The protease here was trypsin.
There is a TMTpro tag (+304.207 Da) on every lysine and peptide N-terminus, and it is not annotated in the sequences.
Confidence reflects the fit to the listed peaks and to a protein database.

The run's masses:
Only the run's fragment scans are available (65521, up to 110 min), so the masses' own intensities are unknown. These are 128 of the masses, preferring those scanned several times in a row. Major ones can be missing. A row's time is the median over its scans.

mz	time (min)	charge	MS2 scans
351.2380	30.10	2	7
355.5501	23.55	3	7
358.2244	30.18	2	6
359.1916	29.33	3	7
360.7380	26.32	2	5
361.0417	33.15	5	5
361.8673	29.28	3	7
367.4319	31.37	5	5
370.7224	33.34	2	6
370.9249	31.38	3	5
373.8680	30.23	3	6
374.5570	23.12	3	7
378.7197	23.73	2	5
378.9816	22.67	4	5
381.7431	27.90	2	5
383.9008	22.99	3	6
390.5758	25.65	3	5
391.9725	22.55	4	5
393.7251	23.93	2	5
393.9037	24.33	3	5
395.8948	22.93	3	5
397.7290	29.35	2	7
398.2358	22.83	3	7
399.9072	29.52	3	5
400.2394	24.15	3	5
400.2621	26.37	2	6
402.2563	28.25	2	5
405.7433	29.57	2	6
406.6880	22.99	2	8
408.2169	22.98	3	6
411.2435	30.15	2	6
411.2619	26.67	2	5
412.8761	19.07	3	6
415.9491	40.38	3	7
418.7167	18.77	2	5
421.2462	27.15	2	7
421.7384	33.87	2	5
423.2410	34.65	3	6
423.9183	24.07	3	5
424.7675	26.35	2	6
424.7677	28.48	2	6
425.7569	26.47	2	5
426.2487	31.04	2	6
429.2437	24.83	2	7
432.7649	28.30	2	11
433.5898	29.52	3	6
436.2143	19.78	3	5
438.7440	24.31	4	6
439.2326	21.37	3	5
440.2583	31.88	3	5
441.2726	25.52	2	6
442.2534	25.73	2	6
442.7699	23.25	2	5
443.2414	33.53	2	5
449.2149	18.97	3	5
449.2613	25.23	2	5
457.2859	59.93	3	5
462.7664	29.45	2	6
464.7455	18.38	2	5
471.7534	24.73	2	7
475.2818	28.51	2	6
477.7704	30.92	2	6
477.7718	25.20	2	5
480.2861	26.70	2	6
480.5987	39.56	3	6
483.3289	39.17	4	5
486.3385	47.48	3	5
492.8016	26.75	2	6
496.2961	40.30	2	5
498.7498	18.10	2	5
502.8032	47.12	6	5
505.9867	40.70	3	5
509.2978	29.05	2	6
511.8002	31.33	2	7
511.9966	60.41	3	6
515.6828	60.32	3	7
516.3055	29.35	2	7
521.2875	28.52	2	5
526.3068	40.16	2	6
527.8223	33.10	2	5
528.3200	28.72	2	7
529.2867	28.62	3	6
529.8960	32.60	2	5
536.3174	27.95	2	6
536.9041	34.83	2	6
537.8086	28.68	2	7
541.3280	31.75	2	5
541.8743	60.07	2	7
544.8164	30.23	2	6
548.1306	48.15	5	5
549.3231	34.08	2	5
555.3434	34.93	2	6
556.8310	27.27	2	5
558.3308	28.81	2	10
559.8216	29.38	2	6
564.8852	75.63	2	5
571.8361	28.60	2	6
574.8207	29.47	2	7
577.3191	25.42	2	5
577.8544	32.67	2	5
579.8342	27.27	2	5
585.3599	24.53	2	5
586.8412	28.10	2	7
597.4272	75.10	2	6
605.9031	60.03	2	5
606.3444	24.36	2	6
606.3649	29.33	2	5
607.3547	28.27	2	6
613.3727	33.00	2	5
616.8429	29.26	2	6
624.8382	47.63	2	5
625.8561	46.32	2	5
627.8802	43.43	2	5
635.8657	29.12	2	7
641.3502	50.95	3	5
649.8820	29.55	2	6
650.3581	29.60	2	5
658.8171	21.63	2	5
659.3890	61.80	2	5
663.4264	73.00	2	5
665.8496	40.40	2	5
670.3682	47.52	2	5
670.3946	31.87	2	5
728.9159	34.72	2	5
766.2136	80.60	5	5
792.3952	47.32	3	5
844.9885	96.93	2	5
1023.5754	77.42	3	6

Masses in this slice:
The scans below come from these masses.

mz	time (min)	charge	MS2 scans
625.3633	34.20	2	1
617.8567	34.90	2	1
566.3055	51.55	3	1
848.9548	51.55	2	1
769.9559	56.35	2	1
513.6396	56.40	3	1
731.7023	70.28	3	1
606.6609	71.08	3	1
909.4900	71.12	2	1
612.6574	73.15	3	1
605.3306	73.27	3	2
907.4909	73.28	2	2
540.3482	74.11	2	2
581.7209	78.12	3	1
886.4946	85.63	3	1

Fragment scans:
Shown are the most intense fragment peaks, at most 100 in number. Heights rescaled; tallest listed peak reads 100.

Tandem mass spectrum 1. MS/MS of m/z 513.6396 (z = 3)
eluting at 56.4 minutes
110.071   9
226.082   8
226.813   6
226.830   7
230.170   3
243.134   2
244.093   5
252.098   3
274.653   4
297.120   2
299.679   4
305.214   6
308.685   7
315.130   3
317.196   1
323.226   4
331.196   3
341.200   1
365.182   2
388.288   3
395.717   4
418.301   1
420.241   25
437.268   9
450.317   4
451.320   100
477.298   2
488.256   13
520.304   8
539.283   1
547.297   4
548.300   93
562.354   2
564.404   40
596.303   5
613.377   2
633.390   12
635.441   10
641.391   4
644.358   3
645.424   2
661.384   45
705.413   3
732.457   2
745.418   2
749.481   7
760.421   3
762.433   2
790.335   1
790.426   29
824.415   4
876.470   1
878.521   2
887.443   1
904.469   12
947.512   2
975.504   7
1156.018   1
First choice: DQIENAIK (confidence 0.99)
Fragment annotation: int. EN-H2O (226.082), int. IE (243.134), int. EN (244.093), int. ENA-H2O (297.120), tag ion (305.214), int. ENA (315.130), b1+ (420.241), y1+ (451.320), a2+ (520.304), b2+ (548.300), y2+ (564.404), a3+ (633.390), y3+ (635.441), b3-NH3+ (644.358), b3+ (661.384), y4-NH3+ (732.457), y4+ (749.481), a4+ (762.433), b4+ (790.426), a5+ (876.470), y5+ (878.521), b5-NH3+ (887.443), b5+ (904.469), a6+ (947.512), b6+ (975.504)

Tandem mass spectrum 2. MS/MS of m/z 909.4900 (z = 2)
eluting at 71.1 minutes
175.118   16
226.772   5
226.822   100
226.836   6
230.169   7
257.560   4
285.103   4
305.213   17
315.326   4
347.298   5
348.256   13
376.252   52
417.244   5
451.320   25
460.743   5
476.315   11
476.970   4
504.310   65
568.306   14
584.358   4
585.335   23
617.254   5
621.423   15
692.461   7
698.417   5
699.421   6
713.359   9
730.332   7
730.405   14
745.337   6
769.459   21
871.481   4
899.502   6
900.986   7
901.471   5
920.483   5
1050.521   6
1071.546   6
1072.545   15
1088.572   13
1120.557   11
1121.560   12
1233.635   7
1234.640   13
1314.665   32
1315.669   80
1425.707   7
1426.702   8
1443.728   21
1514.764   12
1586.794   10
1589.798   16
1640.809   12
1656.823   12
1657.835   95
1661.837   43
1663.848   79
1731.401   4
First choice: AQPEW[+3.9949]EALPAIER (confidence 0.90)
Fragment annotation: y1+ (175.118), tag ion (305.213), a1+ (348.256), b1+ (376.252), y3+ (417.244), a2+ (476.315), b2+ (504.310), y5-NH3+ (568.306), y5+ (585.335), int. PEW[+3.9949]EA (617.254), y6+ (698.417), y12-NH3++ (713.359), b4+ (730.405), y7+ (769.459), b5+ (920.483), y9-NH3+ (1071.546), y9+ (1088.572), b7+ (1120.557), b7+ isotope (1121.560), b8+ (1233.635), y11+ (1314.665), y12-NH3+ (1425.707), y12-NH3+ isotope (1426.702)

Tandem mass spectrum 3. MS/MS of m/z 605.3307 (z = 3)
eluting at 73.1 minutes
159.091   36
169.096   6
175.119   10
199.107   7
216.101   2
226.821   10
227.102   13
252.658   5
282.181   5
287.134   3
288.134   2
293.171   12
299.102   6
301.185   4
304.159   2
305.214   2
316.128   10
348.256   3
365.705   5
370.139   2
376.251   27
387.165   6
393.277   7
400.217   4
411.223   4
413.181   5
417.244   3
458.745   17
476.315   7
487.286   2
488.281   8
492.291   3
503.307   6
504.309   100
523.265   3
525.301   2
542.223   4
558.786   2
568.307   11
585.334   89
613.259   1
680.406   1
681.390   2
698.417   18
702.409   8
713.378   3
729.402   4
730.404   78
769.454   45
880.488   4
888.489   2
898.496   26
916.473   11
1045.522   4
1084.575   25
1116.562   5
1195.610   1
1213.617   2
Against scan 2, the neutral mass is about 4.00 Da lighter. Shared peaks include scan 2's b1+, b2+, b4+, y1+, y3+, y5+, y6+ and y7+. Shifted by that mass: scan 2's b7+ to 1116.562, y9+ to 1084.575.
First choice: AQPEWEALPAIER (confidence 0.99)
Fragment annotation: Imm-W (159.091), int. PA (169.096), y1+ (175.119), int. PE-CO (199.107), int. PE (227.102), int. ALP (282.181), y2-NH3+ (287.134), int. EW-CO (288.134), y5++ (293.171), y2+ (304.159), tag ion (305.214), int. EW (316.128), a1+ (348.256), b1+ (376.251), int. WEA (387.165), y3-NH3+ (400.217), int. EALP (411.223), int. PEW (413.181), y3+ (417.244), a2+ (476.315), b2-NH3+ (487.286), y4+ (488.281), b2+ (504.309), int. PEWE (542.223), y5-NH3+ (568.307), y5+ (585.334), int. PEWEA (613.259), y6-H2O+ (680.406), y6-NH3+ (681.390), y6+ (698.417), a4+ (702.409), b4-NH3+ (713.378), b4+ (730.404), y7+ (769.454), y8-H2O+ (880.488), y8+ (898.496), b6+ (1045.522), y9+ (1084.575), b7+ (1116.562), y10-H2O+ (1195.610), y10+ (1213.617)

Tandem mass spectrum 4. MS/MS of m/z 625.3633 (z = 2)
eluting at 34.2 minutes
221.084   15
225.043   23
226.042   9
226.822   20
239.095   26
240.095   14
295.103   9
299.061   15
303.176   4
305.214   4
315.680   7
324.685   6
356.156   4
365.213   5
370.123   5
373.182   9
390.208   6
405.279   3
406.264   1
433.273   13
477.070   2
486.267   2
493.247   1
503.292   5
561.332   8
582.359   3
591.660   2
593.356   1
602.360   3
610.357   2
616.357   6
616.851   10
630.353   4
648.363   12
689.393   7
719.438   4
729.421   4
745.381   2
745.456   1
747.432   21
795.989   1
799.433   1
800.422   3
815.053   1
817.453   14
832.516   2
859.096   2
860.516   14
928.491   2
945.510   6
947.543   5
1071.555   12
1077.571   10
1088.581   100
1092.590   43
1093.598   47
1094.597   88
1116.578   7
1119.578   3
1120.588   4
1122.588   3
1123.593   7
First choice: QQSVISQR (confidence 0.99)
Fragment annotation: y2+ (303.176), tag ion (305.214), y3-NH3+ (373.182), y3+ (390.208), a1+ (405.279), b1+ (433.273), y4-NH3+ (486.267), y4+ (503.292), b2+ (561.332), y5+ (602.360), prec-H2O++ (616.357), prec-NH3++ (616.851), b3-H2O+ (630.353), b3+ (648.363), y6+ (689.393), a4+ (719.438), b4-H2O+ (729.421), b4+ (747.432), y7-NH3+ (800.422), y7+ (817.453), a5+ (832.516), b5+ (860.516), b6+ (947.543)

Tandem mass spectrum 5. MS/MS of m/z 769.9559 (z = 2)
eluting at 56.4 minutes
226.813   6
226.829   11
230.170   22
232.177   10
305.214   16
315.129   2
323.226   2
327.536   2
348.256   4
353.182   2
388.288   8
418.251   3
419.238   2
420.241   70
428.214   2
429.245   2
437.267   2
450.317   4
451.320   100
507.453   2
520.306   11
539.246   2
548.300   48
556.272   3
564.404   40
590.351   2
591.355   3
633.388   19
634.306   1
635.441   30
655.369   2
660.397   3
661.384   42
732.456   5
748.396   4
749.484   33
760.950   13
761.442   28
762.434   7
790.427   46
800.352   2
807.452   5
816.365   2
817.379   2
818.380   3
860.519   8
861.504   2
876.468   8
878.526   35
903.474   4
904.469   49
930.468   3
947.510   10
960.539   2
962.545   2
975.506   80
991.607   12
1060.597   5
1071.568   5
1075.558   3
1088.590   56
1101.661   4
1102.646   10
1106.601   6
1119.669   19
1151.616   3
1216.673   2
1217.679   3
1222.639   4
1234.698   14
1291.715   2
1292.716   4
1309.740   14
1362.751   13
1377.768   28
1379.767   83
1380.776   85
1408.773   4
Same neutral mass as scan 1, in a different charge state and at about the same time. The peaks in common include that scan's b4+, b5+, b6+, y1+, y2+, y3+, y4+ and y5+.
First choice: DQIENAIK (confidence 0.99)
Fragment annotation: tag ion (305.214), int. ENA (315.129), b1+ (420.241), int. IENA (428.214), y1+ (451.320), a2+ (520.306), b2+ (548.300), y2+ (564.404), a3+ (633.388), y3+ (635.441), b3+ (661.384), y4-NH3+ (732.456), y4+ (749.484), prec-H2O++ (760.950), prec-NH3++ (761.442), a4+ (762.434), b4+ (790.427), y5-H2O+ (860.519), y5-NH3+ (861.504), y5+ (878.526), b5+ (904.469), a6+ (947.510), b6+ (975.506), y6+ (991.607), a7+ (1060.597), b7-NH3+ (1071.568), b7+ (1088.590), y7-H2O+ (1101.661), y7-NH3+ (1102.646), y7+ (1119.669)

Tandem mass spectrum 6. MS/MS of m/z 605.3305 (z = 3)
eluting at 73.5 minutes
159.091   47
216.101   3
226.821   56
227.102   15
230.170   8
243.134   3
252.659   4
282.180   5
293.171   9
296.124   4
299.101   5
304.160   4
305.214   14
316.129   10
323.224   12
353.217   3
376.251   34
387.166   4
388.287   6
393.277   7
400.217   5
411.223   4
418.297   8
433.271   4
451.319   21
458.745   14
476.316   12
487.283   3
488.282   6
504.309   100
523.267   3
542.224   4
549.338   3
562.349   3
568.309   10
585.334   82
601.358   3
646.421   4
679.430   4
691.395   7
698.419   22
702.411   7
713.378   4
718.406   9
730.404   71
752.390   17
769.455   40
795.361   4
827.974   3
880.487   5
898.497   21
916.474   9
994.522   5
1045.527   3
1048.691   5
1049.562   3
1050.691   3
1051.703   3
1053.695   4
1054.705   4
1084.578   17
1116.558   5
Same precursor as scan 3 and at about the same time. Recurring here: that scan's y2+, y4+, y5+, y5++, y6+, y7+, y8+ and y9+.
First choice: AQPEWEALPAIER (confidence 0.99)
Fragment annotation: Imm-W (159.091), int. PE (227.102), int. IE (243.134), int. ALP (282.180), y5++ (293.171), y2+ (304.160), tag ion (305.214), int. EW (316.129), int. ALPA (353.217), b1+ (376.251), int. WEA (387.166), y3-NH3+ (400.217), int. EALP (411.223), a2+ (476.316), b2-NH3+ (487.283), y4+ (488.282), b2+ (504.309), int. PEWE (542.224), y5-NH3+ (568.309), y5+ (585.334), b3+ (601.358), y6+ (698.419), a4+ (702.411), b4-NH3+ (713.378), b4+ (730.404), y7+ (769.455), y8-H2O+ (880.487), y8+ (898.497), b5+ (916.474), b6+ (1045.527), y9+ (1084.578), b7+ (1116.558)

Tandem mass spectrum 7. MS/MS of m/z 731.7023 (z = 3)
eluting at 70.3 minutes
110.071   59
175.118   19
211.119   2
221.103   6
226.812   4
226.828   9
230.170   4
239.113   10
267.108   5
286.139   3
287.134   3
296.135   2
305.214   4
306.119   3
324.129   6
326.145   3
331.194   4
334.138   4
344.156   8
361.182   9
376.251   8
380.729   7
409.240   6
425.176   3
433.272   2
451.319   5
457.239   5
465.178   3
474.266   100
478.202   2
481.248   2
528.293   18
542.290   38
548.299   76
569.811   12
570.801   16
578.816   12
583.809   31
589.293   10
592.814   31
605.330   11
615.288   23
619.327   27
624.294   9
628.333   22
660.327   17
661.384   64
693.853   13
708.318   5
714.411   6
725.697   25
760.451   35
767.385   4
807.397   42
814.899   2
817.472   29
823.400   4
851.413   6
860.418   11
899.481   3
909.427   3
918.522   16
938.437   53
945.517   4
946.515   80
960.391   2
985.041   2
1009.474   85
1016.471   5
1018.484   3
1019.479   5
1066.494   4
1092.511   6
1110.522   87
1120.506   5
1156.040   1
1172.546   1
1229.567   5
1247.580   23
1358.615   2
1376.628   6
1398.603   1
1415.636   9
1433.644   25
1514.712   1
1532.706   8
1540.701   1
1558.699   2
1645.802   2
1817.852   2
First choice: AGDIVGEHTAMFADIGER (confidence 0.99)
Fragment annotation: Imm-H (110.071), y1+ (175.118), int. HT-CO (211.119), int. HT-H2O (221.103), int. HT (239.113), int. EH (267.108), int. GDI (286.139), y2-NH3+ (287.134), tag ion (305.214), int. GEH-H2O (306.119), int. GEH (324.129), int. FAD (334.138), y3-NH3+ (344.156), y3+ (361.182), b1+ (376.251), int. GEHT (425.176), b2+ (433.272), y4-NH3+ (457.239), int. MFAD (465.178), y4+ (474.266), b8++ (542.290), b3+ (548.299), b9-H2O++ (583.809), y5+ (589.293), b9++ (592.814), y11-H2O++ (615.288), b10-H2O++ (619.327), y11++ (624.294), b10++ (628.333), y6+ (660.327), b4+ (661.384), b11++ (693.853), y13-H2O++ (708.318), prec-H2O+++ (725.697), b5+ (760.451), b12++ (767.385), y7+ (807.397), b6+ (817.472), y15++ (823.400), b14-H2O++ (851.413), b14++ (860.418), y17++ (909.427), a7+ (918.522), y8+ (938.437), b7+ (946.515), y9+ (1009.474), y10-H2O+ (1092.511), y10+ (1110.522), y11-H2O+ (1229.567), y11+ (1247.580), y12-H2O+ (1358.615), y12+ (1376.628), y13-H2O+ (1415.636), y13+ (1433.644), y14-H2O+ (1514.712), y14+ (1532.706), y15+ (1645.802), y17+ (1817.852)

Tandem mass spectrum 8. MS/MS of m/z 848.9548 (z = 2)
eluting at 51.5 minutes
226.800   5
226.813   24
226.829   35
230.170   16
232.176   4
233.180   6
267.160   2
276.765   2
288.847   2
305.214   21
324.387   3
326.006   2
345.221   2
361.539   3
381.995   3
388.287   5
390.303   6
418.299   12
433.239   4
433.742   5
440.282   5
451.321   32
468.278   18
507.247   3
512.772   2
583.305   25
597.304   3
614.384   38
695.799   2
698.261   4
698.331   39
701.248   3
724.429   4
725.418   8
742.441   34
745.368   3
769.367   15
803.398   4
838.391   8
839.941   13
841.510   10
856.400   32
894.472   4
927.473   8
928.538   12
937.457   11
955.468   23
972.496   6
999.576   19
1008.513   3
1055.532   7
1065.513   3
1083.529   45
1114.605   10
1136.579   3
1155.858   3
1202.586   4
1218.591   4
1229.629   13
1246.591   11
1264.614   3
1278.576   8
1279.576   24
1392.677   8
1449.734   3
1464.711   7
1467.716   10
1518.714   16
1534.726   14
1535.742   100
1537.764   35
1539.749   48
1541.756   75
First choice: YDDASVQYK (confidence 0.99)
Fragment annotation: tag ion (305.214), a1+ (440.282), y1+ (451.321), b1+ (468.278), b2+ (583.305), y2+ (614.384), b3+ (698.331), y3-H2O+ (724.429), y3-NH3+ (725.418), y3+ (742.441), b4+ (769.367), b5-H2O+ (838.391), y4+ (841.510), b5+ (856.400), a6+ (927.473), y5+ (928.538), b6-H2O+ (937.457), b6+ (955.468), y6+ (999.576), a7+ (1055.532), b7-H2O+ (1065.513), b7+ (1083.529), y7+ (1114.605), a8+ (1218.591), y8+ (1229.629), b8+ (1246.591)

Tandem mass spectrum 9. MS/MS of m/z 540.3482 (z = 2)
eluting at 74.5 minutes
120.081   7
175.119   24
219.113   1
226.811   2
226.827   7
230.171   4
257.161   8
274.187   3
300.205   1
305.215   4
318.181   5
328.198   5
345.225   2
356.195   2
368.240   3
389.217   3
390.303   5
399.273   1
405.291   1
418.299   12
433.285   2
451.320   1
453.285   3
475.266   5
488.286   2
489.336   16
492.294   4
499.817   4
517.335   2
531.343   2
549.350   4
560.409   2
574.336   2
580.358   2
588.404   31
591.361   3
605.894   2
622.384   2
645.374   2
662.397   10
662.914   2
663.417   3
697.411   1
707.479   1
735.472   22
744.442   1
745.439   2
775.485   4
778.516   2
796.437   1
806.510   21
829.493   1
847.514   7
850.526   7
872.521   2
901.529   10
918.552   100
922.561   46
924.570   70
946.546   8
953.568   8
First choice: LAVFAVR (confidence 0.99)
Fragment annotation: Imm-F (120.081), y1+ (175.119), y2-NH3+ (257.161), y2+ (274.187), tag ion (305.215), int. AVF (318.181), y3-NH3+ (328.198), y3+ (345.225), int. AVFA (389.217), a1+ (390.303), b1+ (418.299), y4-NH3+ (475.266), b2+ (489.336), y4+ (492.294), prec-H2O++ (531.343), a3+ (560.409), y5-NH3+ (574.336), b3+ (588.404), y5+ (591.361), y6-NH3+ (645.374), y6+ (662.397), a4+ (707.479), b4+ (735.472), a5+ (778.516), b5+ (806.510)

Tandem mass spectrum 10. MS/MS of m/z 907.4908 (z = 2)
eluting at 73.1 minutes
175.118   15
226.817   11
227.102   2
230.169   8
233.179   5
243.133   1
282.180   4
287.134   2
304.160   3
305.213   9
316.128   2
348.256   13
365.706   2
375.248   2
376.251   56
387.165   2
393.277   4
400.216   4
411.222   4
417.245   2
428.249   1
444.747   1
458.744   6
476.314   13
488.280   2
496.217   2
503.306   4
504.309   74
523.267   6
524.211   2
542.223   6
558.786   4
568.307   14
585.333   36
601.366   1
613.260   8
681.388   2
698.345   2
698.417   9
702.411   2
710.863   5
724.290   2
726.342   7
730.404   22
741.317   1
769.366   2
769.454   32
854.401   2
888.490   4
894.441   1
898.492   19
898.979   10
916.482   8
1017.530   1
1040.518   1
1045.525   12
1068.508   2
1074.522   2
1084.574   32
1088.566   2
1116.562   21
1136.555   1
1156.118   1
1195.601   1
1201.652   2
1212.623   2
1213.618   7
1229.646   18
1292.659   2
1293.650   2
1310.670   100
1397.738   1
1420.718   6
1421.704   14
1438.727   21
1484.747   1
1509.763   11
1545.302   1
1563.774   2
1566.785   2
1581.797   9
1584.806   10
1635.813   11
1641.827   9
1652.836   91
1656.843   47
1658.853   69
The same neutral mass as scan 6, in a different charge state and at about the same time. Shared peaks include that scan's b7+, y2+, y4+, y5+, y6+, y7+, y8+ and y9+.
First choice: AQPEWEALPAIER (confidence 0.99)
Fragment annotation: y1+ (175.118), int. PE (227.102), int. IE (243.133), int. ALP (282.180), y2-NH3+ (287.134), y2+ (304.160), tag ion (305.213), int. EW (316.128), a1+ (348.256), b1+ (376.251), int. WEA (387.165), y3-NH3+ (400.216), int. EALP (411.222), y3+ (417.245), a2+ (476.314), y4+ (488.280), b2+ (504.309), int. PEWE (542.223), y5-NH3+ (568.307), y5+ (585.333), b3+ (601.366), int. PEWEA (613.260), y6-NH3+ (681.388), y6+ (698.417), a4+ (702.411), y12-H2O++ (710.863), int. PEWEAL (726.342), b4+ (730.404), y7+ (769.454), a5+ (888.490), y8+ (898.492), prec-NH3++ (898.979), b5+ (916.482), a6+ (1017.530), b6+ (1045.525), y9+ (1084.574), a7+ (1088.566), b7+ (1116.562), y10-H2O+ (1195.601), a8+ (1201.652), b8-NH3+ (1212.623), y10+ (1213.618), b8+ (1229.646), y11-H2O+ (1292.659), y11-NH3+ (1293.650), y11+ (1310.670), b10+ (1397.738), y12-H2O+ (1420.718), y12-NH3+ (1421.704), y12+ (1438.727)

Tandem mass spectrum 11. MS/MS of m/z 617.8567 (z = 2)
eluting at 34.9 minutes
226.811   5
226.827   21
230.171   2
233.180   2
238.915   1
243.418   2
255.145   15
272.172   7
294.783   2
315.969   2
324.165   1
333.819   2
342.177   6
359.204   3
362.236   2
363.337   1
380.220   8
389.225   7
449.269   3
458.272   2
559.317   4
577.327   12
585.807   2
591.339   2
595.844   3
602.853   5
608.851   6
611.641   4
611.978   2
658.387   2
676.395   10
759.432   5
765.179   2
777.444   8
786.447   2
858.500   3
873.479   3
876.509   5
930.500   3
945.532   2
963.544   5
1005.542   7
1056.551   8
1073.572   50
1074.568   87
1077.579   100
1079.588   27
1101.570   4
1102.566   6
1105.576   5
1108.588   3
First choice: GSQVTVSPR (confidence 0.99)
Fragment annotation: y2-NH3+ (255.145), y2+ (272.172), y3-NH3+ (342.177), y3+ (359.204), b1+ (362.236), b2+ (449.269), y4+ (458.272), y5+ (559.317), b3+ (577.327), prec-H2O++ (608.851), y6+ (658.387), b4+ (676.395), b5-H2O+ (759.432), b5+ (777.444), y7+ (786.447), b6-H2O+ (858.500), y8+ (873.479), b6+ (876.509), b7-H2O+ (945.532), b7+ (963.544)

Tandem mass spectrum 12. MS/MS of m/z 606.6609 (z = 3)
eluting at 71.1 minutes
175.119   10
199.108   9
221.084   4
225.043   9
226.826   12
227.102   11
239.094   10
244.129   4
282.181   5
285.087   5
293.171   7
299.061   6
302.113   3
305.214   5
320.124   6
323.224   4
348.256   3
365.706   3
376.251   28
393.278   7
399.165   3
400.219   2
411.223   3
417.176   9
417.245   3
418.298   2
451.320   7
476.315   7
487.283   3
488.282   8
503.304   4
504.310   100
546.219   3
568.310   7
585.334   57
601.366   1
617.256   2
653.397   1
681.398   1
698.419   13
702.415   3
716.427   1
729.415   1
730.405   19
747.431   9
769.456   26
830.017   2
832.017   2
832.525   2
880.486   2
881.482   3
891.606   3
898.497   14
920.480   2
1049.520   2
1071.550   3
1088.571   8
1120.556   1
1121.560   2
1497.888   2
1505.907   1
The same neutral mass as scan 2, in a different charge state and at about the same time. Recurring here: that scan's b5+, b7+, y1+, y3+, y5+, y6+, y7+ and y9+.
First choice: AQPEW[+3.9949]EALPAIER (confidence 0.90)
Fragment annotation: y1+ (175.119), int. PE-CO (199.108), int. PE (227.102), int. ALP (282.181), y5++ (293.171), int. EW[+3.9949]-H2O (302.113), tag ion (305.214), int. EW[+3.9949] (320.124), a1+ (348.256), b1+ (376.251), int. PEW[+3.9949]-H2O (399.165), y3-NH3+ (400.219), int. EALP (411.223), int. PEW[+3.9949] (417.176), y3+ (417.245), a2+ (476.315), b2-NH3+ (487.283), y4+ (488.282), b2+ (504.310), int. PEW[+3.9949]E (546.219), y5-NH3+ (568.310), y5+ (585.334), b3+ (601.366), int. PEW[+3.9949]EA (617.256), y6-NH3+ (681.398), y6+ (698.419), b4+ (730.405), y7+ (769.456), y8-H2O+ (880.486), y8+ (898.497), b5+ (920.480), b6+ (1049.520), y9-NH3+ (1071.550), y9+ (1088.571), b7+ (1120.556), b7+ isotope (1121.560)

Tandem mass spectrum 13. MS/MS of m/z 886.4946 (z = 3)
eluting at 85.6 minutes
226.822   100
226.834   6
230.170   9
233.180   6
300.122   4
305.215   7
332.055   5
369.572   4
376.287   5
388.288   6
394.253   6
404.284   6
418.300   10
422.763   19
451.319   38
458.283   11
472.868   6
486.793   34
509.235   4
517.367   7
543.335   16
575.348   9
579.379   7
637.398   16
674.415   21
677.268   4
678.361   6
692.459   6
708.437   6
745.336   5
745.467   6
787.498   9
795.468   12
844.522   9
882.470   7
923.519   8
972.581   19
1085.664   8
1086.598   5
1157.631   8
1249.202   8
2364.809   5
First choice: QAAVLGAGIMGGGIAYQSAWK (confidence 0.99)
Fragment annotation: tag ion (305.215), y1+ (451.319), b3+ (575.348), y2+ (637.398), b4+ (674.415), y3+ (708.437), b5+ (787.498), y4+ (795.468), b6+ (844.522), y5+ (923.519), b8+ (972.581), b9+ (1085.664), y6+ (1086.598), y7+ (1157.631)

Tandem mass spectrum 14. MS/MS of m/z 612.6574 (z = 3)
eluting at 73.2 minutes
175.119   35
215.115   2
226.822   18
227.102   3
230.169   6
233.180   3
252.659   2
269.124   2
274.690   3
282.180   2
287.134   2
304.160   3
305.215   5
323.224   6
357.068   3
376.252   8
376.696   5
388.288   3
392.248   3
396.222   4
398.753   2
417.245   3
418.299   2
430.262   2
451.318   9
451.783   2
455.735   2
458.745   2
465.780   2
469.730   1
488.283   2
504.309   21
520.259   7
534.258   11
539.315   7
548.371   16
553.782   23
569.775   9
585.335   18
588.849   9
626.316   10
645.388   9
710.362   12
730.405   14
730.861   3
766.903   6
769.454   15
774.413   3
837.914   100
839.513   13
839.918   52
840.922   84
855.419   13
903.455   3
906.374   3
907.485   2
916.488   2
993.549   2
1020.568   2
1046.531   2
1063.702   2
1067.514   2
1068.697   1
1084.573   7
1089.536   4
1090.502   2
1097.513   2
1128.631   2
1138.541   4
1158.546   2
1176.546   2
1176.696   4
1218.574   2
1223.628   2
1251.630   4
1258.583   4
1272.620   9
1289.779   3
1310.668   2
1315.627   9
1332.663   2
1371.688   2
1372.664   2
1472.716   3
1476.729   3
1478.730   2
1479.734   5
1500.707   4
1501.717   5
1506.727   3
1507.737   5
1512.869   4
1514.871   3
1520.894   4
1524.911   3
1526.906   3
Compared with scan 3, the neutral mass is about 21.98 Da heavier. The peaks in common include that scan's b2+, b4+, y1+, y2+, y3+, y4+, y5+ and y7+. Moved by the same mass: that scan's b6+ to 1067.514, b7+ to 1138.541.
First choice: AQPEWEALPAIER and a sodium ion in place of a proton (+21.982 Da), position not fixed by the fragments (confidence 0.90)
Fragment annotation: y1+ (175.119), int. ALP (282.180), y2-NH3+ (287.134), y2+ (304.160), tag ion (305.215), b1+ (376.252), y3+ (417.245), y4+ (488.283), b2+ (504.309), y9++ (553.782), y5+ (585.335), b4+ (730.405), y12++ (730.861), y7+ (769.454), y8-NH3+ (903.455), b5+ (916.488), b6+ (1067.514), y9-NH3+ (1089.536), b7+ (1138.541), y10-NH3+ (1218.574), a8+ (1223.628), b8+ (1251.630), y11-NH3+ (1315.627), y11+ (1332.663)

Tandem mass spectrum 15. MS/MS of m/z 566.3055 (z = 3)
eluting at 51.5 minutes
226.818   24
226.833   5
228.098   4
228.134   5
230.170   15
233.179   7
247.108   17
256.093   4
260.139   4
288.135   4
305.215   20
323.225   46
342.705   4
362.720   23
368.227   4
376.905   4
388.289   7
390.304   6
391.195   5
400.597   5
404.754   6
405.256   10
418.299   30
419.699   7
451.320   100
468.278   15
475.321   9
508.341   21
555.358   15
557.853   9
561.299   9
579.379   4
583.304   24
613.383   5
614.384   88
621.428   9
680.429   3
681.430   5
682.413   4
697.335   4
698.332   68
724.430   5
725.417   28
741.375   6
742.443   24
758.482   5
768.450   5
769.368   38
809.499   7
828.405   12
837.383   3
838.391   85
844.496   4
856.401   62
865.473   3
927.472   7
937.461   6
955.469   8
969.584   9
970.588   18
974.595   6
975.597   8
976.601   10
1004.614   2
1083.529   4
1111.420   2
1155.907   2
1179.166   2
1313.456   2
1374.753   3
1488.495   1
The same neutral mass as scan 8, in a different charge state and at about the same time. The peaks in common include that scan's b3+, b4+, b5+, b6+, b7+, y1+, y2+ and y3+.
First choice: YDDASVQYK (confidence 0.99)
Fragment annotation: int. VQ (228.134), tag ion (305.215), y1+ (451.320), b1+ (468.278), b2+ (583.304), y2+ (614.384), b3+ (698.332), y3-H2O+ (724.430), y3-NH3+ (725.417), a4+ (741.375), y3+ (742.443), b4+ (769.368), a5+ (828.405), b5-H2O+ (838.391), b5+ (856.401), a6+ (927.472), b6-H2O+ (937.461), b6+ (955.469), b7+ (1083.529)

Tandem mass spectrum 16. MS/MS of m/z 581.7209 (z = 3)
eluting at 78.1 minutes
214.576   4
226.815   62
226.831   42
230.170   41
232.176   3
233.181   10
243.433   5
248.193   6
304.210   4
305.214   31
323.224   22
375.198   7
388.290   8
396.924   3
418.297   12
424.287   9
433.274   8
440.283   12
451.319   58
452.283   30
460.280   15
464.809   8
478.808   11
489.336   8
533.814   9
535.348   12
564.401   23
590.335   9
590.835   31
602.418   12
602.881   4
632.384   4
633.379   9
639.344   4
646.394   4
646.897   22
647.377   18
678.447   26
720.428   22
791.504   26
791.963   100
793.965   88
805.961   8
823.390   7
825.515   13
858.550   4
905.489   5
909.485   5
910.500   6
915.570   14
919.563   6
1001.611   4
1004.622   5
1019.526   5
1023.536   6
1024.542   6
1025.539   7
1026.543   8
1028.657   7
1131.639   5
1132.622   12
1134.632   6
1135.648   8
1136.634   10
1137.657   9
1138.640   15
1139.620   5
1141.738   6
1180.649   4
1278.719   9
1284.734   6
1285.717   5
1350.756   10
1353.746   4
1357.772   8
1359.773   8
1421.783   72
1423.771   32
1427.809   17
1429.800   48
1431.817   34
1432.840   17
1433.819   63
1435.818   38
First choice: LAILLGPGRPK (confidence 0.90)
Fragment annotation: tag ion (305.214), b1+ (418.297), y1+ (451.319), b2+ (489.336), b3+ (602.418), y5+ (858.550), y6+ (915.570), y7+ (1028.657), y8+ (1141.738)

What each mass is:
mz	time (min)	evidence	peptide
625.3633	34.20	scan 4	QQSVISQR
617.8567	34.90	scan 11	GSQVTVSPR
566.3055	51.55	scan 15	YDDASVQYK
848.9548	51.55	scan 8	YDDASVQYK
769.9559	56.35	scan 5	DQIENAIK
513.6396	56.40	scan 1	DQIENAIK
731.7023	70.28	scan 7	AGDIVGEHTAMFADIGER
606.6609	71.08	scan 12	AQPEW[+3.9949]EALPAIER
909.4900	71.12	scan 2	AQPEW[+3.9949]EALPAIER
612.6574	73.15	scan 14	AQPEWEALPAIER plus a sodium ion in place of a proton (+21.982 Da), site not determined
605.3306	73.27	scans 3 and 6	AQPEWEALPAIER
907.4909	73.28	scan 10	AQPEWEALPAIER
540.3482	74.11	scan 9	LAVFAVR
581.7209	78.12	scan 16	LAILLGPGRPK
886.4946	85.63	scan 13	QAAVLGAGIMGGGIAYQSAWK